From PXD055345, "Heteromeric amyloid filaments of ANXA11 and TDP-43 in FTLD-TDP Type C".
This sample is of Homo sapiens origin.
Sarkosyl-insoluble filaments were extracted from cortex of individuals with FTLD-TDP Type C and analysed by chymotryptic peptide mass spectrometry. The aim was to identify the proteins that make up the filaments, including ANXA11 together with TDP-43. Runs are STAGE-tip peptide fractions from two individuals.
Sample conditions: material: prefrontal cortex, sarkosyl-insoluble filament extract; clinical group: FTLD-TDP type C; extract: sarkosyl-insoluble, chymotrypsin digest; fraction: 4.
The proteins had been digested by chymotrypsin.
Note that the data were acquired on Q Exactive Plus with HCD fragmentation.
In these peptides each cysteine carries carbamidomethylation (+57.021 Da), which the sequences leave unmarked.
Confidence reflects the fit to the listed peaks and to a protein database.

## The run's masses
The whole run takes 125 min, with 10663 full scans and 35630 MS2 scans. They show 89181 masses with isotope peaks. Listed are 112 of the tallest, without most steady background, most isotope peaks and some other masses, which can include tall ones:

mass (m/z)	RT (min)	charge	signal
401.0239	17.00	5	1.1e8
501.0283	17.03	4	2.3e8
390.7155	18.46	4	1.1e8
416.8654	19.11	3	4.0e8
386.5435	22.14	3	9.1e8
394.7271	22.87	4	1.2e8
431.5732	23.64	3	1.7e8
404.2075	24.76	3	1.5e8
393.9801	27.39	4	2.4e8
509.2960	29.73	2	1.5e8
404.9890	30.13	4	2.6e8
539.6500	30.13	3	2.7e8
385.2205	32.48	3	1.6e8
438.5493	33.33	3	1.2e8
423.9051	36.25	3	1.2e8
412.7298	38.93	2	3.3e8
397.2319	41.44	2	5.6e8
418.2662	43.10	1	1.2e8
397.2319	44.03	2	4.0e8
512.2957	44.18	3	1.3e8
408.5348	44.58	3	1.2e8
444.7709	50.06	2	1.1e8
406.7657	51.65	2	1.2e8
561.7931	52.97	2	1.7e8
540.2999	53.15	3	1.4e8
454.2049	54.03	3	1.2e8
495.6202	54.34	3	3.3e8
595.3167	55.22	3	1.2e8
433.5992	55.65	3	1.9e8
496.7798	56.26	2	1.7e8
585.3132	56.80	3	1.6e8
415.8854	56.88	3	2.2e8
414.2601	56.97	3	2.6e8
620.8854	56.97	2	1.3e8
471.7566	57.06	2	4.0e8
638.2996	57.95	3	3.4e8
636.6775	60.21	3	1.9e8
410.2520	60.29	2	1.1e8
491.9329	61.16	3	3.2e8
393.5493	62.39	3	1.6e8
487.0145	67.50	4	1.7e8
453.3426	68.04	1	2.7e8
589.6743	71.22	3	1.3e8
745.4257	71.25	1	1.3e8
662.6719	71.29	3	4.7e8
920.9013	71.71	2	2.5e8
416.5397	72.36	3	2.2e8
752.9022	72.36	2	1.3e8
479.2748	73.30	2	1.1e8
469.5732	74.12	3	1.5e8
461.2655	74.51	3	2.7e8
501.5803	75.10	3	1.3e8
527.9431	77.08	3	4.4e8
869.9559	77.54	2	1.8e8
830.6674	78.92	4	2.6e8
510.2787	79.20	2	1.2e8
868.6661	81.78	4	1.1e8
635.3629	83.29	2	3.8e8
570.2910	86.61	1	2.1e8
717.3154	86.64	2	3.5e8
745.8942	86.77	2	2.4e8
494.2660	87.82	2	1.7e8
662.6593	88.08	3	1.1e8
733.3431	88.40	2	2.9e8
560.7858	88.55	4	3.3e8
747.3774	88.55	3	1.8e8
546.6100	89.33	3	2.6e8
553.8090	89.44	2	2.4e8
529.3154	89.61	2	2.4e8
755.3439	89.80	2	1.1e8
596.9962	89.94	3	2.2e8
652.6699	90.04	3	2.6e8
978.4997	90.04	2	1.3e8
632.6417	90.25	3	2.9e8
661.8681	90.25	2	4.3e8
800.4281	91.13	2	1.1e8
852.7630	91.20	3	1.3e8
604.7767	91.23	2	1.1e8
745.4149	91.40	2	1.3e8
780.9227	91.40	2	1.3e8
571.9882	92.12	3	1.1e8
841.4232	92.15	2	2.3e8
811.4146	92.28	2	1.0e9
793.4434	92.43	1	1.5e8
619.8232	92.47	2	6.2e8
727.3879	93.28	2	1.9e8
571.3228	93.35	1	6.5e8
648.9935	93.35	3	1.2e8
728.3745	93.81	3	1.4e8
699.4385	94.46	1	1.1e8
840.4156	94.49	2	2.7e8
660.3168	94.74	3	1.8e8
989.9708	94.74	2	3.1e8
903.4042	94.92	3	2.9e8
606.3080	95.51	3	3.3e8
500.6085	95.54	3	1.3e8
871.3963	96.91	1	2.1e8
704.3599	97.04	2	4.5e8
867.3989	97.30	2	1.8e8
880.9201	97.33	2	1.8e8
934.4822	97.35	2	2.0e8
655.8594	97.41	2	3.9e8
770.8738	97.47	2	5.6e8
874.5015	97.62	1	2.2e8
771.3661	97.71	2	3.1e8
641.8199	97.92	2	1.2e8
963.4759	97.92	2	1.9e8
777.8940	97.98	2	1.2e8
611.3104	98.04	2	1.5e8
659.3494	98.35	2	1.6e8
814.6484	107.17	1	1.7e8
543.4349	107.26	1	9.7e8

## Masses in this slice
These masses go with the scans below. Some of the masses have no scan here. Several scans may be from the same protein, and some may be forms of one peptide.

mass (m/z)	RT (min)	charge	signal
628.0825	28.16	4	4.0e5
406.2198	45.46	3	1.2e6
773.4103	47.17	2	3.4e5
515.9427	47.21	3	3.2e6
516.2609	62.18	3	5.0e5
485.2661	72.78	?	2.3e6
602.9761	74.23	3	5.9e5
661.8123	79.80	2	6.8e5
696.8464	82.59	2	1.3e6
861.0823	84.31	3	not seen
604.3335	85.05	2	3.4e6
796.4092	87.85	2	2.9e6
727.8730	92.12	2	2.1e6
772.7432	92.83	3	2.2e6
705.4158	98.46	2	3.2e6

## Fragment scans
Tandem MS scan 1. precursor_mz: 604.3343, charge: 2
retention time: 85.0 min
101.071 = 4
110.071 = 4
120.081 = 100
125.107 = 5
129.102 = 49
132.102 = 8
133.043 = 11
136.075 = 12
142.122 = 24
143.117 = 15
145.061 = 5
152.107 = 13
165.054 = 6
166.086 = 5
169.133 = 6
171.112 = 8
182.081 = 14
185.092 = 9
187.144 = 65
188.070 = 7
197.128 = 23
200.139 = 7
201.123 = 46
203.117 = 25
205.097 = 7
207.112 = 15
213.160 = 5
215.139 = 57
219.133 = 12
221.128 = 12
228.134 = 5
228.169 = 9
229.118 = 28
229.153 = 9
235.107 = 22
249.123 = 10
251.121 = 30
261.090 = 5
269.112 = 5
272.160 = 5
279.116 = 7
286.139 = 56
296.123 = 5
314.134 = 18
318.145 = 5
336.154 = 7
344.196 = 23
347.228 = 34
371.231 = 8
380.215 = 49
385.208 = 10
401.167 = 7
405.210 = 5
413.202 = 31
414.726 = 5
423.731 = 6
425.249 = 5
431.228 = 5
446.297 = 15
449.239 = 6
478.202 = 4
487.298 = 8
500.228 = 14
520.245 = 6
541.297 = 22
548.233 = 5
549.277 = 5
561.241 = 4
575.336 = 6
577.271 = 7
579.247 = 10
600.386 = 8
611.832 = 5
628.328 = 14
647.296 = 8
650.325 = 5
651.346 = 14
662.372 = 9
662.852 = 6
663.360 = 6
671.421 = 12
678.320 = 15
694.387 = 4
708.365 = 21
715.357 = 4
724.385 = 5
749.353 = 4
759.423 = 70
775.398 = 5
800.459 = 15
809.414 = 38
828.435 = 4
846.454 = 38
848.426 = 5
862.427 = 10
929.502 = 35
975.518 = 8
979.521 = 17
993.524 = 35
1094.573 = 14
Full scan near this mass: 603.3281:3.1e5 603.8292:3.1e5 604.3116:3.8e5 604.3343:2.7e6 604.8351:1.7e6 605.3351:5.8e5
Rank 1: LTFSPSEVKSL
P(correct): 99%
Marked peaks:
132.102: y1
219.133: y2
347.228: y3
446.297: y4
575.336: y5
662.372: y6
759.423: y7
380.215: y7(2+)
846.454: y8
423.731: y8(2+)
993.524: y9
1094.573: y10
215.139: b2
449.239: b4
201.123: y2-H2O
414.726: y8-H2O(2+)
975.518: y9-H2O
197.128: b2-H2O
344.196: b3-H2O
431.228: b4-H2O
187.144: a2
185.092: internal-SP
207.112: internal-FS-CO
221.128: internal-TF-CO
228.169: internal-VK
229.118: internal-EV
235.107: internal-FS
249.123: internal-TF
296.123: internal-PSE-H2O
314.134: internal-PSE
318.145: internal-TFS-H2O
336.154: internal-TFS
401.167: internal-SPSE
413.202: internal-PSEV
541.297: internal-PSEVK
628.328: internal-PSEVKS
120.081: Imm-F

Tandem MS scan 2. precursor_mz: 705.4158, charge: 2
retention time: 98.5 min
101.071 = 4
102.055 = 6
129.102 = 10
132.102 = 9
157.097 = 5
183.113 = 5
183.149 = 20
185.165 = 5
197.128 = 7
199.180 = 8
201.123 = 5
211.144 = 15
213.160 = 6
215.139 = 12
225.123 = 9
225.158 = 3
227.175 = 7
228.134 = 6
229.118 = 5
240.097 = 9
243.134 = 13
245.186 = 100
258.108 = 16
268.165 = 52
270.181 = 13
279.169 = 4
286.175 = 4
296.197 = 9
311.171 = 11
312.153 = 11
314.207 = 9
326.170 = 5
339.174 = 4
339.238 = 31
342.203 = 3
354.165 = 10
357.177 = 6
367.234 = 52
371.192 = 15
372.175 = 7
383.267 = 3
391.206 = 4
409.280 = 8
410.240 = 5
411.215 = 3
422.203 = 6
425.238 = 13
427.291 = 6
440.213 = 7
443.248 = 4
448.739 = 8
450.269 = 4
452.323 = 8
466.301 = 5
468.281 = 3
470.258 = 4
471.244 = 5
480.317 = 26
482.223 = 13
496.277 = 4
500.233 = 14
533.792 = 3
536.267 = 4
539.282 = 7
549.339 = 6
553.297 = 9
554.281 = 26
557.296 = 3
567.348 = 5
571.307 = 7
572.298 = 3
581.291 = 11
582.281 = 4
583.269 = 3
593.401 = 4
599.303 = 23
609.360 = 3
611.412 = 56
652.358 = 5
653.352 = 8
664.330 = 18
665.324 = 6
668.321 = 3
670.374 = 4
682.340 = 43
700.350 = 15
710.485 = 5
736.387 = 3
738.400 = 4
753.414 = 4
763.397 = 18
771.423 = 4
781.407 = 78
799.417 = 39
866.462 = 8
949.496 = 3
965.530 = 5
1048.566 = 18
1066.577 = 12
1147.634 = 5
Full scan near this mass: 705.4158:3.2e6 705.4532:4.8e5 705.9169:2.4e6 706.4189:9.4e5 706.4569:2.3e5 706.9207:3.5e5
Rank 1: ELEQVTVPIGVLL
P(correct): 99%
Marked peaks:
132.102: y1
245.186: y2
611.412: y6
710.485: y7
243.134: b2
372.175: b3
500.233: b4
599.303: b5
700.350: b6
799.417: b7
1066.577: b10
227.175: y2-H2O
383.267: y4-H2O
225.123: b2-H2O
354.165: b3-H2O
482.223: b4-H2O
581.291: b5-H2O
582.281: b5-NH3
682.340: b6-H2O
781.407: b7-H2O
1048.566: b10-H2O
1147.634: b11-H2O
102.055: a1
215.139: a2
571.307: a5
771.423: a7
129.102: internal-GV-CO
157.097: internal-GV
183.113: internal-VT-H2O
183.149: internal-PI-CO
185.165: internal-VL-CO
197.128: internal-VP
201.123: internal-VT
211.144: internal-PI
213.160: internal-VL
228.134: internal-QV
240.097: internal-EQ-H2O
258.108: internal-EQ
268.165: internal-PIG
270.181: internal-IGV
357.177: internal-EQV
367.234: internal-VPIG
371.192: internal-LEQ
470.258: internal-LEQV
480.317: internal-PIGVL
101.071: Imm-Q

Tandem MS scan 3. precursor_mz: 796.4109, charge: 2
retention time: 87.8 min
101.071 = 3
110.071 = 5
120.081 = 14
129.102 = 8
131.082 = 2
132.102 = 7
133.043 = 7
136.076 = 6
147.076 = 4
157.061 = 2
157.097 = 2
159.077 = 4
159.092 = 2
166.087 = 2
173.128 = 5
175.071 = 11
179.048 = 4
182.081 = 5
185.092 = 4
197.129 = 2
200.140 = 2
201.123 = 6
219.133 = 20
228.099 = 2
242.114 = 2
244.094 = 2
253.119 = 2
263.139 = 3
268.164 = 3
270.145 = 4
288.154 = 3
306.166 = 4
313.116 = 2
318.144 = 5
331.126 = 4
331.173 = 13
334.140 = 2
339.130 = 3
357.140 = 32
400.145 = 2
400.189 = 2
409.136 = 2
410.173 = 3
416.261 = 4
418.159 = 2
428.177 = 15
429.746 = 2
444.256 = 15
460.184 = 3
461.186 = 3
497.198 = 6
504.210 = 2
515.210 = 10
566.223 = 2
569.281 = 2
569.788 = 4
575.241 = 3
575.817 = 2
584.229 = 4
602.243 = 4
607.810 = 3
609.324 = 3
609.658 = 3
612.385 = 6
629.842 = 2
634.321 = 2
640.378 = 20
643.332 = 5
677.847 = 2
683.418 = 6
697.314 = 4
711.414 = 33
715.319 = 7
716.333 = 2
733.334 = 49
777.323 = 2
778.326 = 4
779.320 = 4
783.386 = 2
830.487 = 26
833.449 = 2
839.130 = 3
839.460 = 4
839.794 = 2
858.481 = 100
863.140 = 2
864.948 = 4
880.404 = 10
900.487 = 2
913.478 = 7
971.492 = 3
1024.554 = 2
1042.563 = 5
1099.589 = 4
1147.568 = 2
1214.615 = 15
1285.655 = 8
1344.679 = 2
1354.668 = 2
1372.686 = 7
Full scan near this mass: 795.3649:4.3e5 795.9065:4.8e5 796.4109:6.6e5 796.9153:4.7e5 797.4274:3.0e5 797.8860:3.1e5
Rank 1: SSRIPVAFPSGDASSL via the M+1 peak
P(correct): 99%
Marked peaks:
132.102: y1
219.133: y2
306.166: y3
733.334: y8
880.404: y9
1147.568: y12
175.071: b2
331.173: b3
444.256: b4
640.378: b6
711.414: b7
858.481: b8
429.746: b8(2+)
1042.563: b10
1099.589: b11
1214.615: b12
607.810: b12(2+)
1285.655: b13
643.332: b13(2+)
1372.686: b14
201.123: y2-H2O
288.154: y3-H2O
715.319: y8-H2O
157.061: b2-H2O
1024.554: b10-H2O
634.321: b13-H2O(2+)
1354.668: b14-H2O
677.847: b14-H2O(2+)
147.076: a2
416.261: a4
612.385: a6
683.418: a7
830.487: a8
131.082: internal-AS-CO
157.097: internal-PS-CO
159.077: internal-AS
185.092: internal-PS
197.129: internal-PV
242.114: internal-PSG
244.094: internal-GDA
268.164: internal-PVA
331.126: internal-SGDA
357.140: internal-PSGD
428.177: internal-PSGDA
515.210: internal-PSGDAS
120.081: Imm-F

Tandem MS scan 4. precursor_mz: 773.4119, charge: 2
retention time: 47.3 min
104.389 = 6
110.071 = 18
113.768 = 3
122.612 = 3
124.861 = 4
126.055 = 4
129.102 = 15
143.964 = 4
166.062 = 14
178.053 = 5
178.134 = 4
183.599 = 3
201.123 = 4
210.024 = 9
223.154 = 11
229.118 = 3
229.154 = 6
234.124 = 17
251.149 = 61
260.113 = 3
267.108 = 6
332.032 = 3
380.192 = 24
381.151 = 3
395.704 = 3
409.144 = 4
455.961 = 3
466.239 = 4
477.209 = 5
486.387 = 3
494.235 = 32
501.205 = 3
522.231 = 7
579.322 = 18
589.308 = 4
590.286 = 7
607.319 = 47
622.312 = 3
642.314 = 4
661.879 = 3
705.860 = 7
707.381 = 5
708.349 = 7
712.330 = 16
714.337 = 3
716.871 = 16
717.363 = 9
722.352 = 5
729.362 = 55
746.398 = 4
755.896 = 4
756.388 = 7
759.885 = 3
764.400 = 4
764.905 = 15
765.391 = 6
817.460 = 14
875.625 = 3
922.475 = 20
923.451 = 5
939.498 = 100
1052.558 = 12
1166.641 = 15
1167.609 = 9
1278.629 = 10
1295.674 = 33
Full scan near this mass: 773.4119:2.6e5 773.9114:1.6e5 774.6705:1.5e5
Rank 1: LHENLPIPQRNTN
P(correct): 98%
Marked peaks:
729.362: y6
939.498: y8
1166.641: y10
1295.674: y11
716.871: y12(2+)
251.149: b2
380.192: b3
494.235: b4
607.319: b5
817.460: b7
707.381: b12(2+)
712.330: y6-NH3
922.475: y8-NH3
1278.629: y11-NH3
708.349: y12-NH3(2+)
477.209: b4-NH3
589.308: b5-H2O
590.286: b5-NH3
223.154: a2
466.239: a4
579.322: a5
764.400: prec-H2O(2+)
764.905: prec-NH3(2+)
267.108: internal-HE
381.151: internal-HEN
110.071: Imm-H

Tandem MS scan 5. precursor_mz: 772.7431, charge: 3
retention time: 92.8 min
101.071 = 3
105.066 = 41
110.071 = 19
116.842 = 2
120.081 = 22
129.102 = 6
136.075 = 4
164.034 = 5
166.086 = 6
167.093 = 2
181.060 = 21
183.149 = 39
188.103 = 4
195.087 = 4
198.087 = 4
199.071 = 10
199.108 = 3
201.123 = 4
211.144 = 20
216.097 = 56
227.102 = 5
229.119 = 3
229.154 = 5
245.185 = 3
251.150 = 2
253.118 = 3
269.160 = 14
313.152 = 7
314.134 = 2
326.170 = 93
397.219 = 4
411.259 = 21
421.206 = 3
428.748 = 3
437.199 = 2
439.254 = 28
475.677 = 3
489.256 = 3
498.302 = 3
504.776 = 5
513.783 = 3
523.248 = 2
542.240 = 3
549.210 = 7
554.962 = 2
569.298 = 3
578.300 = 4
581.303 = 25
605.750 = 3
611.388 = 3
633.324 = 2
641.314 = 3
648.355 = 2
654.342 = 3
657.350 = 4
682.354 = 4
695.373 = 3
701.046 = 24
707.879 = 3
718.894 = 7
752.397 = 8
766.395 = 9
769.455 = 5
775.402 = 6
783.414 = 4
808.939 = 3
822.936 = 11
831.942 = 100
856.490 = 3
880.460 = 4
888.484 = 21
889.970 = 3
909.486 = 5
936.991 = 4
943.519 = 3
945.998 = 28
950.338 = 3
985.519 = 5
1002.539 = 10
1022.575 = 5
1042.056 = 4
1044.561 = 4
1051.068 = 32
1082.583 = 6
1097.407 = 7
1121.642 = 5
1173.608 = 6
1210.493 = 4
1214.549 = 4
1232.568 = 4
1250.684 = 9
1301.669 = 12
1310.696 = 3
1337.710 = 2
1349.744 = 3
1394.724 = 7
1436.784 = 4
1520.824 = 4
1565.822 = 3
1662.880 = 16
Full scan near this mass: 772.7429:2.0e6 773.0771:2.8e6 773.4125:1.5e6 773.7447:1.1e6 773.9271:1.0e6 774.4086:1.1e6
Rank 1: SQPLDLPESVEVIRATPSAGHL
P(correct): 99%
Marked peaks:
269.160: y2
397.219: y4
581.303: y6
682.354: y7
909.486: y9
1022.575: y10
1121.642: y11
1250.684: y12
1349.744: y13
1436.784: y14
718.894: y14(2+)
1565.822: y15
783.414: y15(2+)
1662.880: y16
831.942: y16(2+)
888.484: y17(2+)
945.998: y18(2+)
1002.539: y19(2+)
1051.068: y20(2+)
701.046: y20(3+)
216.097: b2
313.152: b3
654.342: b6
251.150: y2-H2O
822.936: y16-H2O(2+)
936.991: y18-H2O(2+)
1042.056: y20-H2O(2+)
198.087: b2-H2O
199.071: b2-NH3
523.248: b5-H2O
808.939: b15-H2O(2+)
188.103: a2
167.093: internal-GH-CO
183.149: internal-PL-CO
195.087: internal-GH
199.108: internal-TP
201.123: internal-LD-CO
211.144: internal-PL
227.102: internal-PE
229.119: internal-LD
314.134: internal-PES
326.170: internal-PLD
439.254: internal-PLDL
641.314: internal-PESVEV
101.071: Imm-Q
110.071: Imm-H
Probably co-isolated: RLLDISASSTEQIL, 2+, precursor 773.43. Ions: y2 245.185, b4 498.302, b5 611.388, b7 769.455, b8 856.490, b9 943.519, b10 1044.561, b11 1173.608, b12 1301.669

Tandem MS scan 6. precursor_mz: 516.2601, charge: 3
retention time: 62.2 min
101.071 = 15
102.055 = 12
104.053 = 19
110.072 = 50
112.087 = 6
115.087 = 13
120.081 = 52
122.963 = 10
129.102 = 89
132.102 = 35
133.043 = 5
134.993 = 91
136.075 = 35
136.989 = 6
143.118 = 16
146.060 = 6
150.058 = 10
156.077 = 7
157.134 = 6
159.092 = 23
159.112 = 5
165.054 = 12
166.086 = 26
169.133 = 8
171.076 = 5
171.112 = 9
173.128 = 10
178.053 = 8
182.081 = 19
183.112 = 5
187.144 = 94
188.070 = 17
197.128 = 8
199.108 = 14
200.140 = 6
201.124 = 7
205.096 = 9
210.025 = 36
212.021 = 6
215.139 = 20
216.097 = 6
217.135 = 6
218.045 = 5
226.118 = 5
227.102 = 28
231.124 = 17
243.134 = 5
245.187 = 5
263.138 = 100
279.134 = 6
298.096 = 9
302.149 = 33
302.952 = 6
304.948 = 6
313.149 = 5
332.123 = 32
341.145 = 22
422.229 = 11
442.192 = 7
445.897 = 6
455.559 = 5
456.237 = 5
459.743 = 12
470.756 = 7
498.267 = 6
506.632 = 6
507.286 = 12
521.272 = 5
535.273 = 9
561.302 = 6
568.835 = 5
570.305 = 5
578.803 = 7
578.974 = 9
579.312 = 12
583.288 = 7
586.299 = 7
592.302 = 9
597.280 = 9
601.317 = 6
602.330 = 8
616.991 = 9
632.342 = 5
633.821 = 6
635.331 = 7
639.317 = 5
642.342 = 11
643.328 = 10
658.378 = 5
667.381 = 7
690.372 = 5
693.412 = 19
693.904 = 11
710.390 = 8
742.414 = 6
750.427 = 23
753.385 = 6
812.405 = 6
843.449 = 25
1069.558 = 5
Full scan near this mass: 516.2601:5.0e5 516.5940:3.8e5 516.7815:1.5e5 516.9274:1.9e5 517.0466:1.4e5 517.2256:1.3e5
Rank 1: RNKAMLEPENTPF
P(correct): 95%
Marked peaks:
166.086: y1
263.138: y2
601.317: b5
843.449: b7
422.229: b7(2+)
470.756: b8(2+)
1069.558: b9
535.273: b9(2+)
592.302: b10(2+)
583.288: b10-H2O(2+)
633.821: b11-H2O(2+)
102.055: Imm-E
104.053: Imm-M
112.087: Imm-R-NH3
120.081: Imm-F

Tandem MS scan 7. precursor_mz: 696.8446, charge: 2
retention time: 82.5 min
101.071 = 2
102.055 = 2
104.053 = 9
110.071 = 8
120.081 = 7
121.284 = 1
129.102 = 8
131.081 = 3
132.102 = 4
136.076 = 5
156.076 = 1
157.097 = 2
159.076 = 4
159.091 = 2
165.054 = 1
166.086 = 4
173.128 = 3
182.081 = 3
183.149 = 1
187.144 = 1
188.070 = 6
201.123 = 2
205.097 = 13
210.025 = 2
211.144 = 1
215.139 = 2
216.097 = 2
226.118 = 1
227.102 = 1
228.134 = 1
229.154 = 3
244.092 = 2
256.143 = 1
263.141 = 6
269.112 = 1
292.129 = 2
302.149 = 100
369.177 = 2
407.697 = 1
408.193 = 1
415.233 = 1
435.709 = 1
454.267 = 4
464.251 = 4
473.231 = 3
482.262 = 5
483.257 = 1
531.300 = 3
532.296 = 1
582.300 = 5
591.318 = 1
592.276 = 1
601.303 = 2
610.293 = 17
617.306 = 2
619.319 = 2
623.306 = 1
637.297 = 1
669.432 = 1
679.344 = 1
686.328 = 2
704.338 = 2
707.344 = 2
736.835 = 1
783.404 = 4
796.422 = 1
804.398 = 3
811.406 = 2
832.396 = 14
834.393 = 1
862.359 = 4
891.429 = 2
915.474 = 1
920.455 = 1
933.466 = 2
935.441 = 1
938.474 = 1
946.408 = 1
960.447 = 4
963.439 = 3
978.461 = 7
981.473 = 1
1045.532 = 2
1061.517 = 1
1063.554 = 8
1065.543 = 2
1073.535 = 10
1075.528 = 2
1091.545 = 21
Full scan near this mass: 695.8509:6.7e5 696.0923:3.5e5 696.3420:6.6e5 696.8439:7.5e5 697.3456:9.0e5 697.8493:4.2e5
Rank 1: SASQVHPPSSLPW
P(correct): 90%
Marked peaks:
205.097: y1
302.149: y2
415.233: y3
783.404: y7
920.455: y8
159.076: b2
473.231: b5
610.293: b6
707.344: b7
804.398: b8
891.429: b9
978.461: b10
1091.545: b11
960.447: b10-H2O
1073.535: b11-H2O
131.081: a2
582.300: a6
1063.554: a11
173.128: internal-SL-CO
183.149: internal-LP-CO
201.123: internal-SL
211.144: internal-LP
216.097: internal-SQ
228.134: internal-QV
369.177: internal-PPSS
482.262: internal-PPSSL
101.071: Imm-Q
110.071: Imm-H
159.091: Imm-W

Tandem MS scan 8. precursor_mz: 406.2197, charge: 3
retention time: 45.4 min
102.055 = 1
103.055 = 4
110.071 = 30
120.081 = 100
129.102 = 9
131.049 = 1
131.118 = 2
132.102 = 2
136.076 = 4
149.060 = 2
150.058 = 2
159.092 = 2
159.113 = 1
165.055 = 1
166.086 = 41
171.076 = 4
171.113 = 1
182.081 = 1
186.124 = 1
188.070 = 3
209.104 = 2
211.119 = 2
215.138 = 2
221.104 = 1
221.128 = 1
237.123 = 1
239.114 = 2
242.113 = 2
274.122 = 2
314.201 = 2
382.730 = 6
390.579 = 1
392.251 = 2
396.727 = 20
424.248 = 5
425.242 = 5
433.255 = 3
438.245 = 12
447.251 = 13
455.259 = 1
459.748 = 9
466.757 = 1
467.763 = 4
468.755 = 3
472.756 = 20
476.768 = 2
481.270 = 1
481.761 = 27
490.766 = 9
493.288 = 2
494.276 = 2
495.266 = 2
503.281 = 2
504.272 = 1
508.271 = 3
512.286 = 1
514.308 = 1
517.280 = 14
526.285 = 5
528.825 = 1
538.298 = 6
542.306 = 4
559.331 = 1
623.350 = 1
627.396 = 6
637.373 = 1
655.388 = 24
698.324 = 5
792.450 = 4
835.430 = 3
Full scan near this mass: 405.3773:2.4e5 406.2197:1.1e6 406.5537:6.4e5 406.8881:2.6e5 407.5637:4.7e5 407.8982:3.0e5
Rank 1: ARINSLHTSAF
P(correct): 99%
Marked peaks:
166.086: y1
237.123: y2
542.306: b5
655.388: b6
792.450: b7
396.727: b7(2+)
447.251: b8(2+)
490.766: b9(2+)
526.285: b10(2+)
211.119: b2-NH3
438.245: b4-NH3
637.373: b6-H2O
481.761: b9-H2O(2+)
517.280: b10-H2O(2+)
514.308: a5
627.396: a6
221.104: internal-HT-H2O
239.114: internal-HT
110.071: Imm-H
120.081: Imm-F

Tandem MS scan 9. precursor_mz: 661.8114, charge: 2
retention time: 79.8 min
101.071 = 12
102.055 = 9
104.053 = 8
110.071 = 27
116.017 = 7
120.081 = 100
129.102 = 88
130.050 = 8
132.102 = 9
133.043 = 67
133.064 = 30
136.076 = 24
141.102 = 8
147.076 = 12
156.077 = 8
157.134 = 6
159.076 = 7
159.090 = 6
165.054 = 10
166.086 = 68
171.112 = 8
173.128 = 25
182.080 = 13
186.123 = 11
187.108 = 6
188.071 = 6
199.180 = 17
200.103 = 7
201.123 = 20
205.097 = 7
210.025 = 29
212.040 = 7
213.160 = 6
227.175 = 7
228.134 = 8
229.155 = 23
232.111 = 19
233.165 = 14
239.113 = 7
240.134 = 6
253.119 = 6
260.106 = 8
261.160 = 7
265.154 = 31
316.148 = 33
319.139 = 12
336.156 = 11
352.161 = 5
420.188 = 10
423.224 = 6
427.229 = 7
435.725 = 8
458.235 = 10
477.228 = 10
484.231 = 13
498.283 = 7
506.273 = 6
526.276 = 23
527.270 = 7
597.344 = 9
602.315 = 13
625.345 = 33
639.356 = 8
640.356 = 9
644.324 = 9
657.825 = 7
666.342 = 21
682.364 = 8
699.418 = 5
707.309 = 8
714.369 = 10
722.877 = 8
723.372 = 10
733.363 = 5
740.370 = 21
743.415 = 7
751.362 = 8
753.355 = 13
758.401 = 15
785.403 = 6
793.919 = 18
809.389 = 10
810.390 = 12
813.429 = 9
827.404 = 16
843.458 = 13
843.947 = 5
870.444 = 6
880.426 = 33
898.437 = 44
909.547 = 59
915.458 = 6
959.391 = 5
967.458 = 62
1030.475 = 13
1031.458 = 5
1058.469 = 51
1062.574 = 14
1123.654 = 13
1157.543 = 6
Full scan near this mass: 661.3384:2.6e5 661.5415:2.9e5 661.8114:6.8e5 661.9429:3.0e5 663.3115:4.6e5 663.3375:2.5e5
Rank 1: FLQHVDSACVF
P(correct): 99%
Marked peaks:
166.086: y1
265.154: y2
261.160: b2
526.276: b4
625.345: b5
740.370: b6
827.404: b7
898.437: b8
1058.469: b9
1157.543: b10
809.389: b7-H2O
880.426: b8-H2O
233.165: a2
498.283: a4
870.444: a8
1030.475: a9
352.161: internal-HVD
101.071: Imm-Q
110.071: Imm-H
120.081: Imm-F
133.043: Imm-C(cam)

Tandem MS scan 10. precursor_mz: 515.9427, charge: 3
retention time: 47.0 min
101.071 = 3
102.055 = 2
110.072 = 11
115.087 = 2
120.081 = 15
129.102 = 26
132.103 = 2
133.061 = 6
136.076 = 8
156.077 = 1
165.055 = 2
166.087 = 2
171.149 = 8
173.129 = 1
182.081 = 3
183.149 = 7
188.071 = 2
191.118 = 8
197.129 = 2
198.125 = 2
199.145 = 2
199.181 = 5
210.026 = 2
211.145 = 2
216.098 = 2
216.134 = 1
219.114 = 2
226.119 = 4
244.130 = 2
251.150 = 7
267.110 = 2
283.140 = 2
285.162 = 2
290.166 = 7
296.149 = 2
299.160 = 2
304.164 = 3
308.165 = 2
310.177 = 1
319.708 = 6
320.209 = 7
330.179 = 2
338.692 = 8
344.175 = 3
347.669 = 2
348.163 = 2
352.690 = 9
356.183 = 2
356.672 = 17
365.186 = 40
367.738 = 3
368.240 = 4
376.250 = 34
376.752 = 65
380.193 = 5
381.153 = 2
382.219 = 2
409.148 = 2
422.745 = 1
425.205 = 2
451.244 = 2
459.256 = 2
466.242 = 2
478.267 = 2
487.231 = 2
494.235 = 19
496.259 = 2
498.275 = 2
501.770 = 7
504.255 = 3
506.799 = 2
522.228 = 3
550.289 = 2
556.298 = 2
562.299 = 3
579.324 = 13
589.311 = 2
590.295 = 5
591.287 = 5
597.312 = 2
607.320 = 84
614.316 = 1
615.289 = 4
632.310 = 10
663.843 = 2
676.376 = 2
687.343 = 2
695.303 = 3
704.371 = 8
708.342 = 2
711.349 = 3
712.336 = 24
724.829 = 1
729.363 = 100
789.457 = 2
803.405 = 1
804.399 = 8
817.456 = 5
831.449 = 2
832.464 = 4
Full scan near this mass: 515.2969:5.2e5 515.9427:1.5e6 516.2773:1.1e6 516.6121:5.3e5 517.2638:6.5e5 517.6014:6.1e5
Same neutral mass as scan 4, in a different charge state and at about the same time. The peaks in common include scan 4's b2, b3, b4, b5, b7 and y6.
Rank 1: LHENLPIPQRNTN
P(correct): 98%
Marked peaks:
133.061: y1
504.255: y4
632.310: y5
729.363: y6
365.186: y6(2+)
251.150: b2
380.193: b3
494.235: b4
607.320: b5
304.164: b5(2+)
704.371: b6
352.690: b6(2+)
817.456: b7
216.098: y2-H2O
615.289: y5-NH3
711.349: y6-H2O
712.336: y6-NH3
356.183: y6-H2O(2+)
356.672: y6-NH3(2+)
589.311: b5-H2O
590.295: b5-NH3
687.343: b6-NH3
344.175: b6-NH3(2+)
466.242: a4
579.324: a5
676.376: a6
789.457: a7
183.149: internal-LP-CO
198.125: internal-PQ-CO
211.145: internal-LP
226.119: internal-PQ
267.110: internal-HE
381.153: internal-HEN
382.219: internal-PQR
496.259: internal-PQRN
597.312: internal-PQRNT
101.071: Imm-Q
102.055: Imm-E
110.072: Imm-H

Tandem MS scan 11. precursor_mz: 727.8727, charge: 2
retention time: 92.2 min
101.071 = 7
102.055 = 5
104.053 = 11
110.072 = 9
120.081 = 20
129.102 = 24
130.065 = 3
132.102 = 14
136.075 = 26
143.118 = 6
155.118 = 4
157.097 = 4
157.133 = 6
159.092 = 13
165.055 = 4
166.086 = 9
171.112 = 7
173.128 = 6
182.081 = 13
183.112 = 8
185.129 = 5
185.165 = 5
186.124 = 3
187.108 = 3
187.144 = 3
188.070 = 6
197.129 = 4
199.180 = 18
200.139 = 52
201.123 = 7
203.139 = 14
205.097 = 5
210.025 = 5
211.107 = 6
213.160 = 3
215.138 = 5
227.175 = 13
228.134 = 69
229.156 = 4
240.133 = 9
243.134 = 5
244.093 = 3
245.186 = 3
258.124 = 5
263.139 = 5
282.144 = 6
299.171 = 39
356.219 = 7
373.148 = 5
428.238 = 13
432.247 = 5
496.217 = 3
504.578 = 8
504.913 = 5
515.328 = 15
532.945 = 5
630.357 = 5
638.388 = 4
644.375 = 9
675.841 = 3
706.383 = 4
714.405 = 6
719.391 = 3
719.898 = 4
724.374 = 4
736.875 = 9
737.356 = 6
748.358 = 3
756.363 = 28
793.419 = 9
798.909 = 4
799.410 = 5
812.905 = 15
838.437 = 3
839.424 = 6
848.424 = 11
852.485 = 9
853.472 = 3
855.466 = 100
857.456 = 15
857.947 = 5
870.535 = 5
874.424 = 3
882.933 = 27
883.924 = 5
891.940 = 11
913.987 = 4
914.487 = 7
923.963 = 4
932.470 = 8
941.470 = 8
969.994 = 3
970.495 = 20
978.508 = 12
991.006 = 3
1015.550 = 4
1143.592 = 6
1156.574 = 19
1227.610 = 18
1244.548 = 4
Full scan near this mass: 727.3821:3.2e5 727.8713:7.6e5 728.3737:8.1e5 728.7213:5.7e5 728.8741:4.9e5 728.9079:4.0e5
Rank 1: NLAWDPQDNRLL
P(correct): 99%
Marked peaks:
132.102: y1
245.186: y2
515.328: y4
630.357: y5
855.466: y7
428.238: y7(2+)
970.495: y8
1156.574: y9
1227.610: y10
228.134: b2
299.171: b3
227.175: y2-H2O
838.437: y7-NH3
211.107: b2-NH3
282.144: b3-NH3
200.139: a2
373.148: internal-AWD
724.374: internal-PQDNRL
101.071: Imm-Q
159.092: Imm-W

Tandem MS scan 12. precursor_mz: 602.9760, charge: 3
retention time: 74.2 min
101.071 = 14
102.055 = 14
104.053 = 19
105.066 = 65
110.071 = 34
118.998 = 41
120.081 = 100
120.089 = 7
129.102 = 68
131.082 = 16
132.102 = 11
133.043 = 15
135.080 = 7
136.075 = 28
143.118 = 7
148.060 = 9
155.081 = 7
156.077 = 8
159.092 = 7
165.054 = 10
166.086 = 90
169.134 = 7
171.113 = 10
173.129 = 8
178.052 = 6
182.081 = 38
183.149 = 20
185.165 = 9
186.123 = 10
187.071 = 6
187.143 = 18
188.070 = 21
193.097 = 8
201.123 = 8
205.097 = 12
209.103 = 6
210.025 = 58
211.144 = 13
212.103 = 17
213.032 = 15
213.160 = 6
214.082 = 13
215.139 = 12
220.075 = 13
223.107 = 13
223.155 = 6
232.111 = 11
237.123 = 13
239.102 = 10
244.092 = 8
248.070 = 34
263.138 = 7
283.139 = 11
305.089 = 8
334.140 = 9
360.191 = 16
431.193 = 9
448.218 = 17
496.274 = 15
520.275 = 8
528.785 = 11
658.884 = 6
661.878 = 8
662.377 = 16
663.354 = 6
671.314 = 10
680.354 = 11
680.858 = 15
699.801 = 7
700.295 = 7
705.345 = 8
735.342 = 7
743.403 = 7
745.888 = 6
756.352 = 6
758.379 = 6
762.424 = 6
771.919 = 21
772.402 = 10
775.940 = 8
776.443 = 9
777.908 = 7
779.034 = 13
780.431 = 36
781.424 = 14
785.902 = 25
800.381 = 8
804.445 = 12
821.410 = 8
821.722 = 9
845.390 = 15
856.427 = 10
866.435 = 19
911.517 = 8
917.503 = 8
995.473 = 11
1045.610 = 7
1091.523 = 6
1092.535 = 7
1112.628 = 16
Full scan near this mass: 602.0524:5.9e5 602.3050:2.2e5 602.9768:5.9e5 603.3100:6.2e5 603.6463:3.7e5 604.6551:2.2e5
Rank 1: SCGADGTLKTRVLPNAF
P(correct): 99%
Marked peaks:
166.086: y1
237.123: y2
448.218: y4
1045.610: y9
658.884: y12(2+)
780.431: y15(2+)
248.070: b2
305.089: b3
680.354: b13(2+)
785.902: b15(2+)
821.410: b16(2+)
334.140: y3-NH3
431.193: y4-NH3
743.403: y14-NH3(2+)
771.919: y15-NH3(2+)
220.075: a2
244.092: internal-GAD
283.139: internal-PNA
120.081: Imm-F
133.043: Imm-C(cam)
680.858: b13(2+) 13C

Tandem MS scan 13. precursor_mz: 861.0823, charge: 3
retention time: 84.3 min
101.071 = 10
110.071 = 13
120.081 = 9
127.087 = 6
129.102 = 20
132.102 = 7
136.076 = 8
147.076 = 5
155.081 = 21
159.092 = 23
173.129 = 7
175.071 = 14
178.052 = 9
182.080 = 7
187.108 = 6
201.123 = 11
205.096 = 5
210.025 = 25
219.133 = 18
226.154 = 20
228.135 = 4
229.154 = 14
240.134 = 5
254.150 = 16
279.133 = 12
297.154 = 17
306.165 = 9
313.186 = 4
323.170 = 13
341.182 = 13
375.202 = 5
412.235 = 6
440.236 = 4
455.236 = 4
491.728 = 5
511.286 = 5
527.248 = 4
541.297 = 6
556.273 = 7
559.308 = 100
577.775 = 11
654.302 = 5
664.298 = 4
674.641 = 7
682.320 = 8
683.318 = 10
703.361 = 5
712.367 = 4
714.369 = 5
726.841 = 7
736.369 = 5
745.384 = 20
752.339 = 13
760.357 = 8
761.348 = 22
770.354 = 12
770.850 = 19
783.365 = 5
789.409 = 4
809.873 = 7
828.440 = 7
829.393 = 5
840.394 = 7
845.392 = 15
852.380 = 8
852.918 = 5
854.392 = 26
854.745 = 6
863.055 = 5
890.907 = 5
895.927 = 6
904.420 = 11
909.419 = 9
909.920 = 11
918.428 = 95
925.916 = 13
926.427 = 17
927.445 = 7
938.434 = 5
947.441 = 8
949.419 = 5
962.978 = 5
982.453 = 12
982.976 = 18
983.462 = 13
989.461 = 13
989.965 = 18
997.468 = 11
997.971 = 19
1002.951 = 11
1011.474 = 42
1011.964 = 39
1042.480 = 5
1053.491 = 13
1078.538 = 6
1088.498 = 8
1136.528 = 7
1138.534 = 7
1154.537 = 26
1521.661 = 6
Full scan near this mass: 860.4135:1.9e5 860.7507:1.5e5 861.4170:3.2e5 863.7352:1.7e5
Rank 1: RTESIEEHATPNSSPAQWPGVSSL via the M+1 peak
P(correct): 99%
Marked peaks:
132.102: y1
219.133: y2
306.165: y3
559.308: y6
745.384: y7
997.468: y19(2+)
845.392: b7
982.453: b8
491.728: b8(2+)
1053.491: b9
527.248: b9(2+)
1154.537: b10
577.775: b10(2+)
683.318: b12(2+)
726.841: b13(2+)
770.354: b14(2+)
854.392: b16(2+)
918.428: b17(2+)
1011.474: b18(2+)
1088.498: b20(2+)
201.123: y2-H2O
541.297: y6-H2O
927.445: y9-NH3
1136.528: b10-H2O
761.348: b14-H2O(2+)
809.873: b15-H2O(2+)
909.419: b17-H2O(2+)
909.920: b17-NH3(2+)
1002.951: b18-NH3(2+)
854.745: prec-H2O(3+)
127.087: internal-PG-CO
147.076: internal-SS-CO
155.081: internal-PG
175.071: internal-SS
187.108: internal-VS
254.150: internal-PGV
297.154: internal-PAQ
341.182: internal-PGVS
101.071: Imm-Q
110.071: Imm-H
159.092: Imm-W
770.850: b14(2+) 13C
983.462: b8 13C
997.971: y19(2+) 13C

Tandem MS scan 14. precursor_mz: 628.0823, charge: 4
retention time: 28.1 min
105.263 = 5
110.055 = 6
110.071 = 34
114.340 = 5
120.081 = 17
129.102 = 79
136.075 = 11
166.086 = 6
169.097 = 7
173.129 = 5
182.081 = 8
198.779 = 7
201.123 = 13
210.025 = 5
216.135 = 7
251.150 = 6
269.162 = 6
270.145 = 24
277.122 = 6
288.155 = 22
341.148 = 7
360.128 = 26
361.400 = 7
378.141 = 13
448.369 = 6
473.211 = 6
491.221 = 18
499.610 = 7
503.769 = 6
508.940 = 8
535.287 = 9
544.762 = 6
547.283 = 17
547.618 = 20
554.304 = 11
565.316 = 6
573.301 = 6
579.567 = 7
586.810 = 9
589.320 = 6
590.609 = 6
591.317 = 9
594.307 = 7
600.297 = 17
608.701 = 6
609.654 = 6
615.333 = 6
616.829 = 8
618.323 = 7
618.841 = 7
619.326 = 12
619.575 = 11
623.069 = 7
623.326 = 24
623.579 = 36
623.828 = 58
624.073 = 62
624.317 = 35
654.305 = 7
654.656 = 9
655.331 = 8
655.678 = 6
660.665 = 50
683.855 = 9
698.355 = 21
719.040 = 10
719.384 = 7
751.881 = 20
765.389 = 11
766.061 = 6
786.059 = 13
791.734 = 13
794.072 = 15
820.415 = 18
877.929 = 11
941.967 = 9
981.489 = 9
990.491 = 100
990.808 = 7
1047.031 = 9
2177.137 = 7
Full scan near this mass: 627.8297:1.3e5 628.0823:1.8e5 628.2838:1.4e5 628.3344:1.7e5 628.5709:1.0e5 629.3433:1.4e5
Rank 1: KSSIIPQDHHEVKRRQSSTQF via the M+1 peak
P(correct): 99%
Marked peaks:
166.086: y1
618.841: y10(2+)
751.881: y12(2+)
820.415: y13(2+)
547.283: y13(3+)
877.929: y14(2+)
941.967: y15(2+)
990.491: y16(2+)
660.665: y16(3+)
1047.031: y17(2+)
698.355: y17(3+)
794.072: y20(3+)
216.135: b2
503.769: b9(2+)
277.122: y2-NH3
981.489: y16-H2O(2+)
623.326: prec-H2O(4+)
623.579: prec-NH3(4+)
270.145: internal-SSI-H2O
288.155: internal-SSI
110.071: Imm-H
120.081: Imm-F
547.618: y13(3+) 13C
623.828: prec-NH3(4+) 13C

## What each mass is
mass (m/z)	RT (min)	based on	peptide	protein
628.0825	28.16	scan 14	KSSIIPQDHHEVKRRQSSTQF via the M+1 peak	DMXL2
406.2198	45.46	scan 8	ARINSLHTSAF	DMXL2
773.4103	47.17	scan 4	LHENLPIPQRNTN	ALDH18A1
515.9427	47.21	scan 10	LHENLPIPQRNTN	ALDH18A1
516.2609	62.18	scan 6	RNKAMLEPENTPF	DMXL2
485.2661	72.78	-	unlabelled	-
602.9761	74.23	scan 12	SCGADGTLKTRVLPNAF	DMXL2
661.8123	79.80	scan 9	FLQHVDSACVF	ALDH18A1
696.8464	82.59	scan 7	SASQVHPPSSLPW	DMXL2
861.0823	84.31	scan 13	RTESIEEHATPNSSPAQWPGVSSL via the M+1 peak	DMXL2
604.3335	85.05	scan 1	LTFSPSEVKSL	ALDH18A1
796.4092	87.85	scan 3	SSRIPVAFPSGDASSL via the M+1 peak	DMXL2
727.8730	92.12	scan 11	NLAWDPQDNRLL	DMXL2
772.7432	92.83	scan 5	SQPLDLPESVEVIRATPSAGHL	DMXL2
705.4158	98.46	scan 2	ELEQVTVPIGVLL	ALDH18A1

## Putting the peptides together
- Scans 1, 2, 4, 9 and 10: 4 peptides of Delta-1-pyrroline-5-carboxylate synthase (ALDH18A1, P54886). These scans cover residues 465-477, 654-664, 710-720 and 783-795 of its 795 residues.
- Scans 3, 5, 6, 7, 8, 11, 12, 13 and 14: 9 peptides of DmX-like protein 2 (DMXL2, Q8TDJ6). These scans cover residues 115-126, 204-224, 543-558, 746-756, 979-1000, 2302-2325, 2589-2601, 2733-2745 and 3010-3026 of its 3036 residues.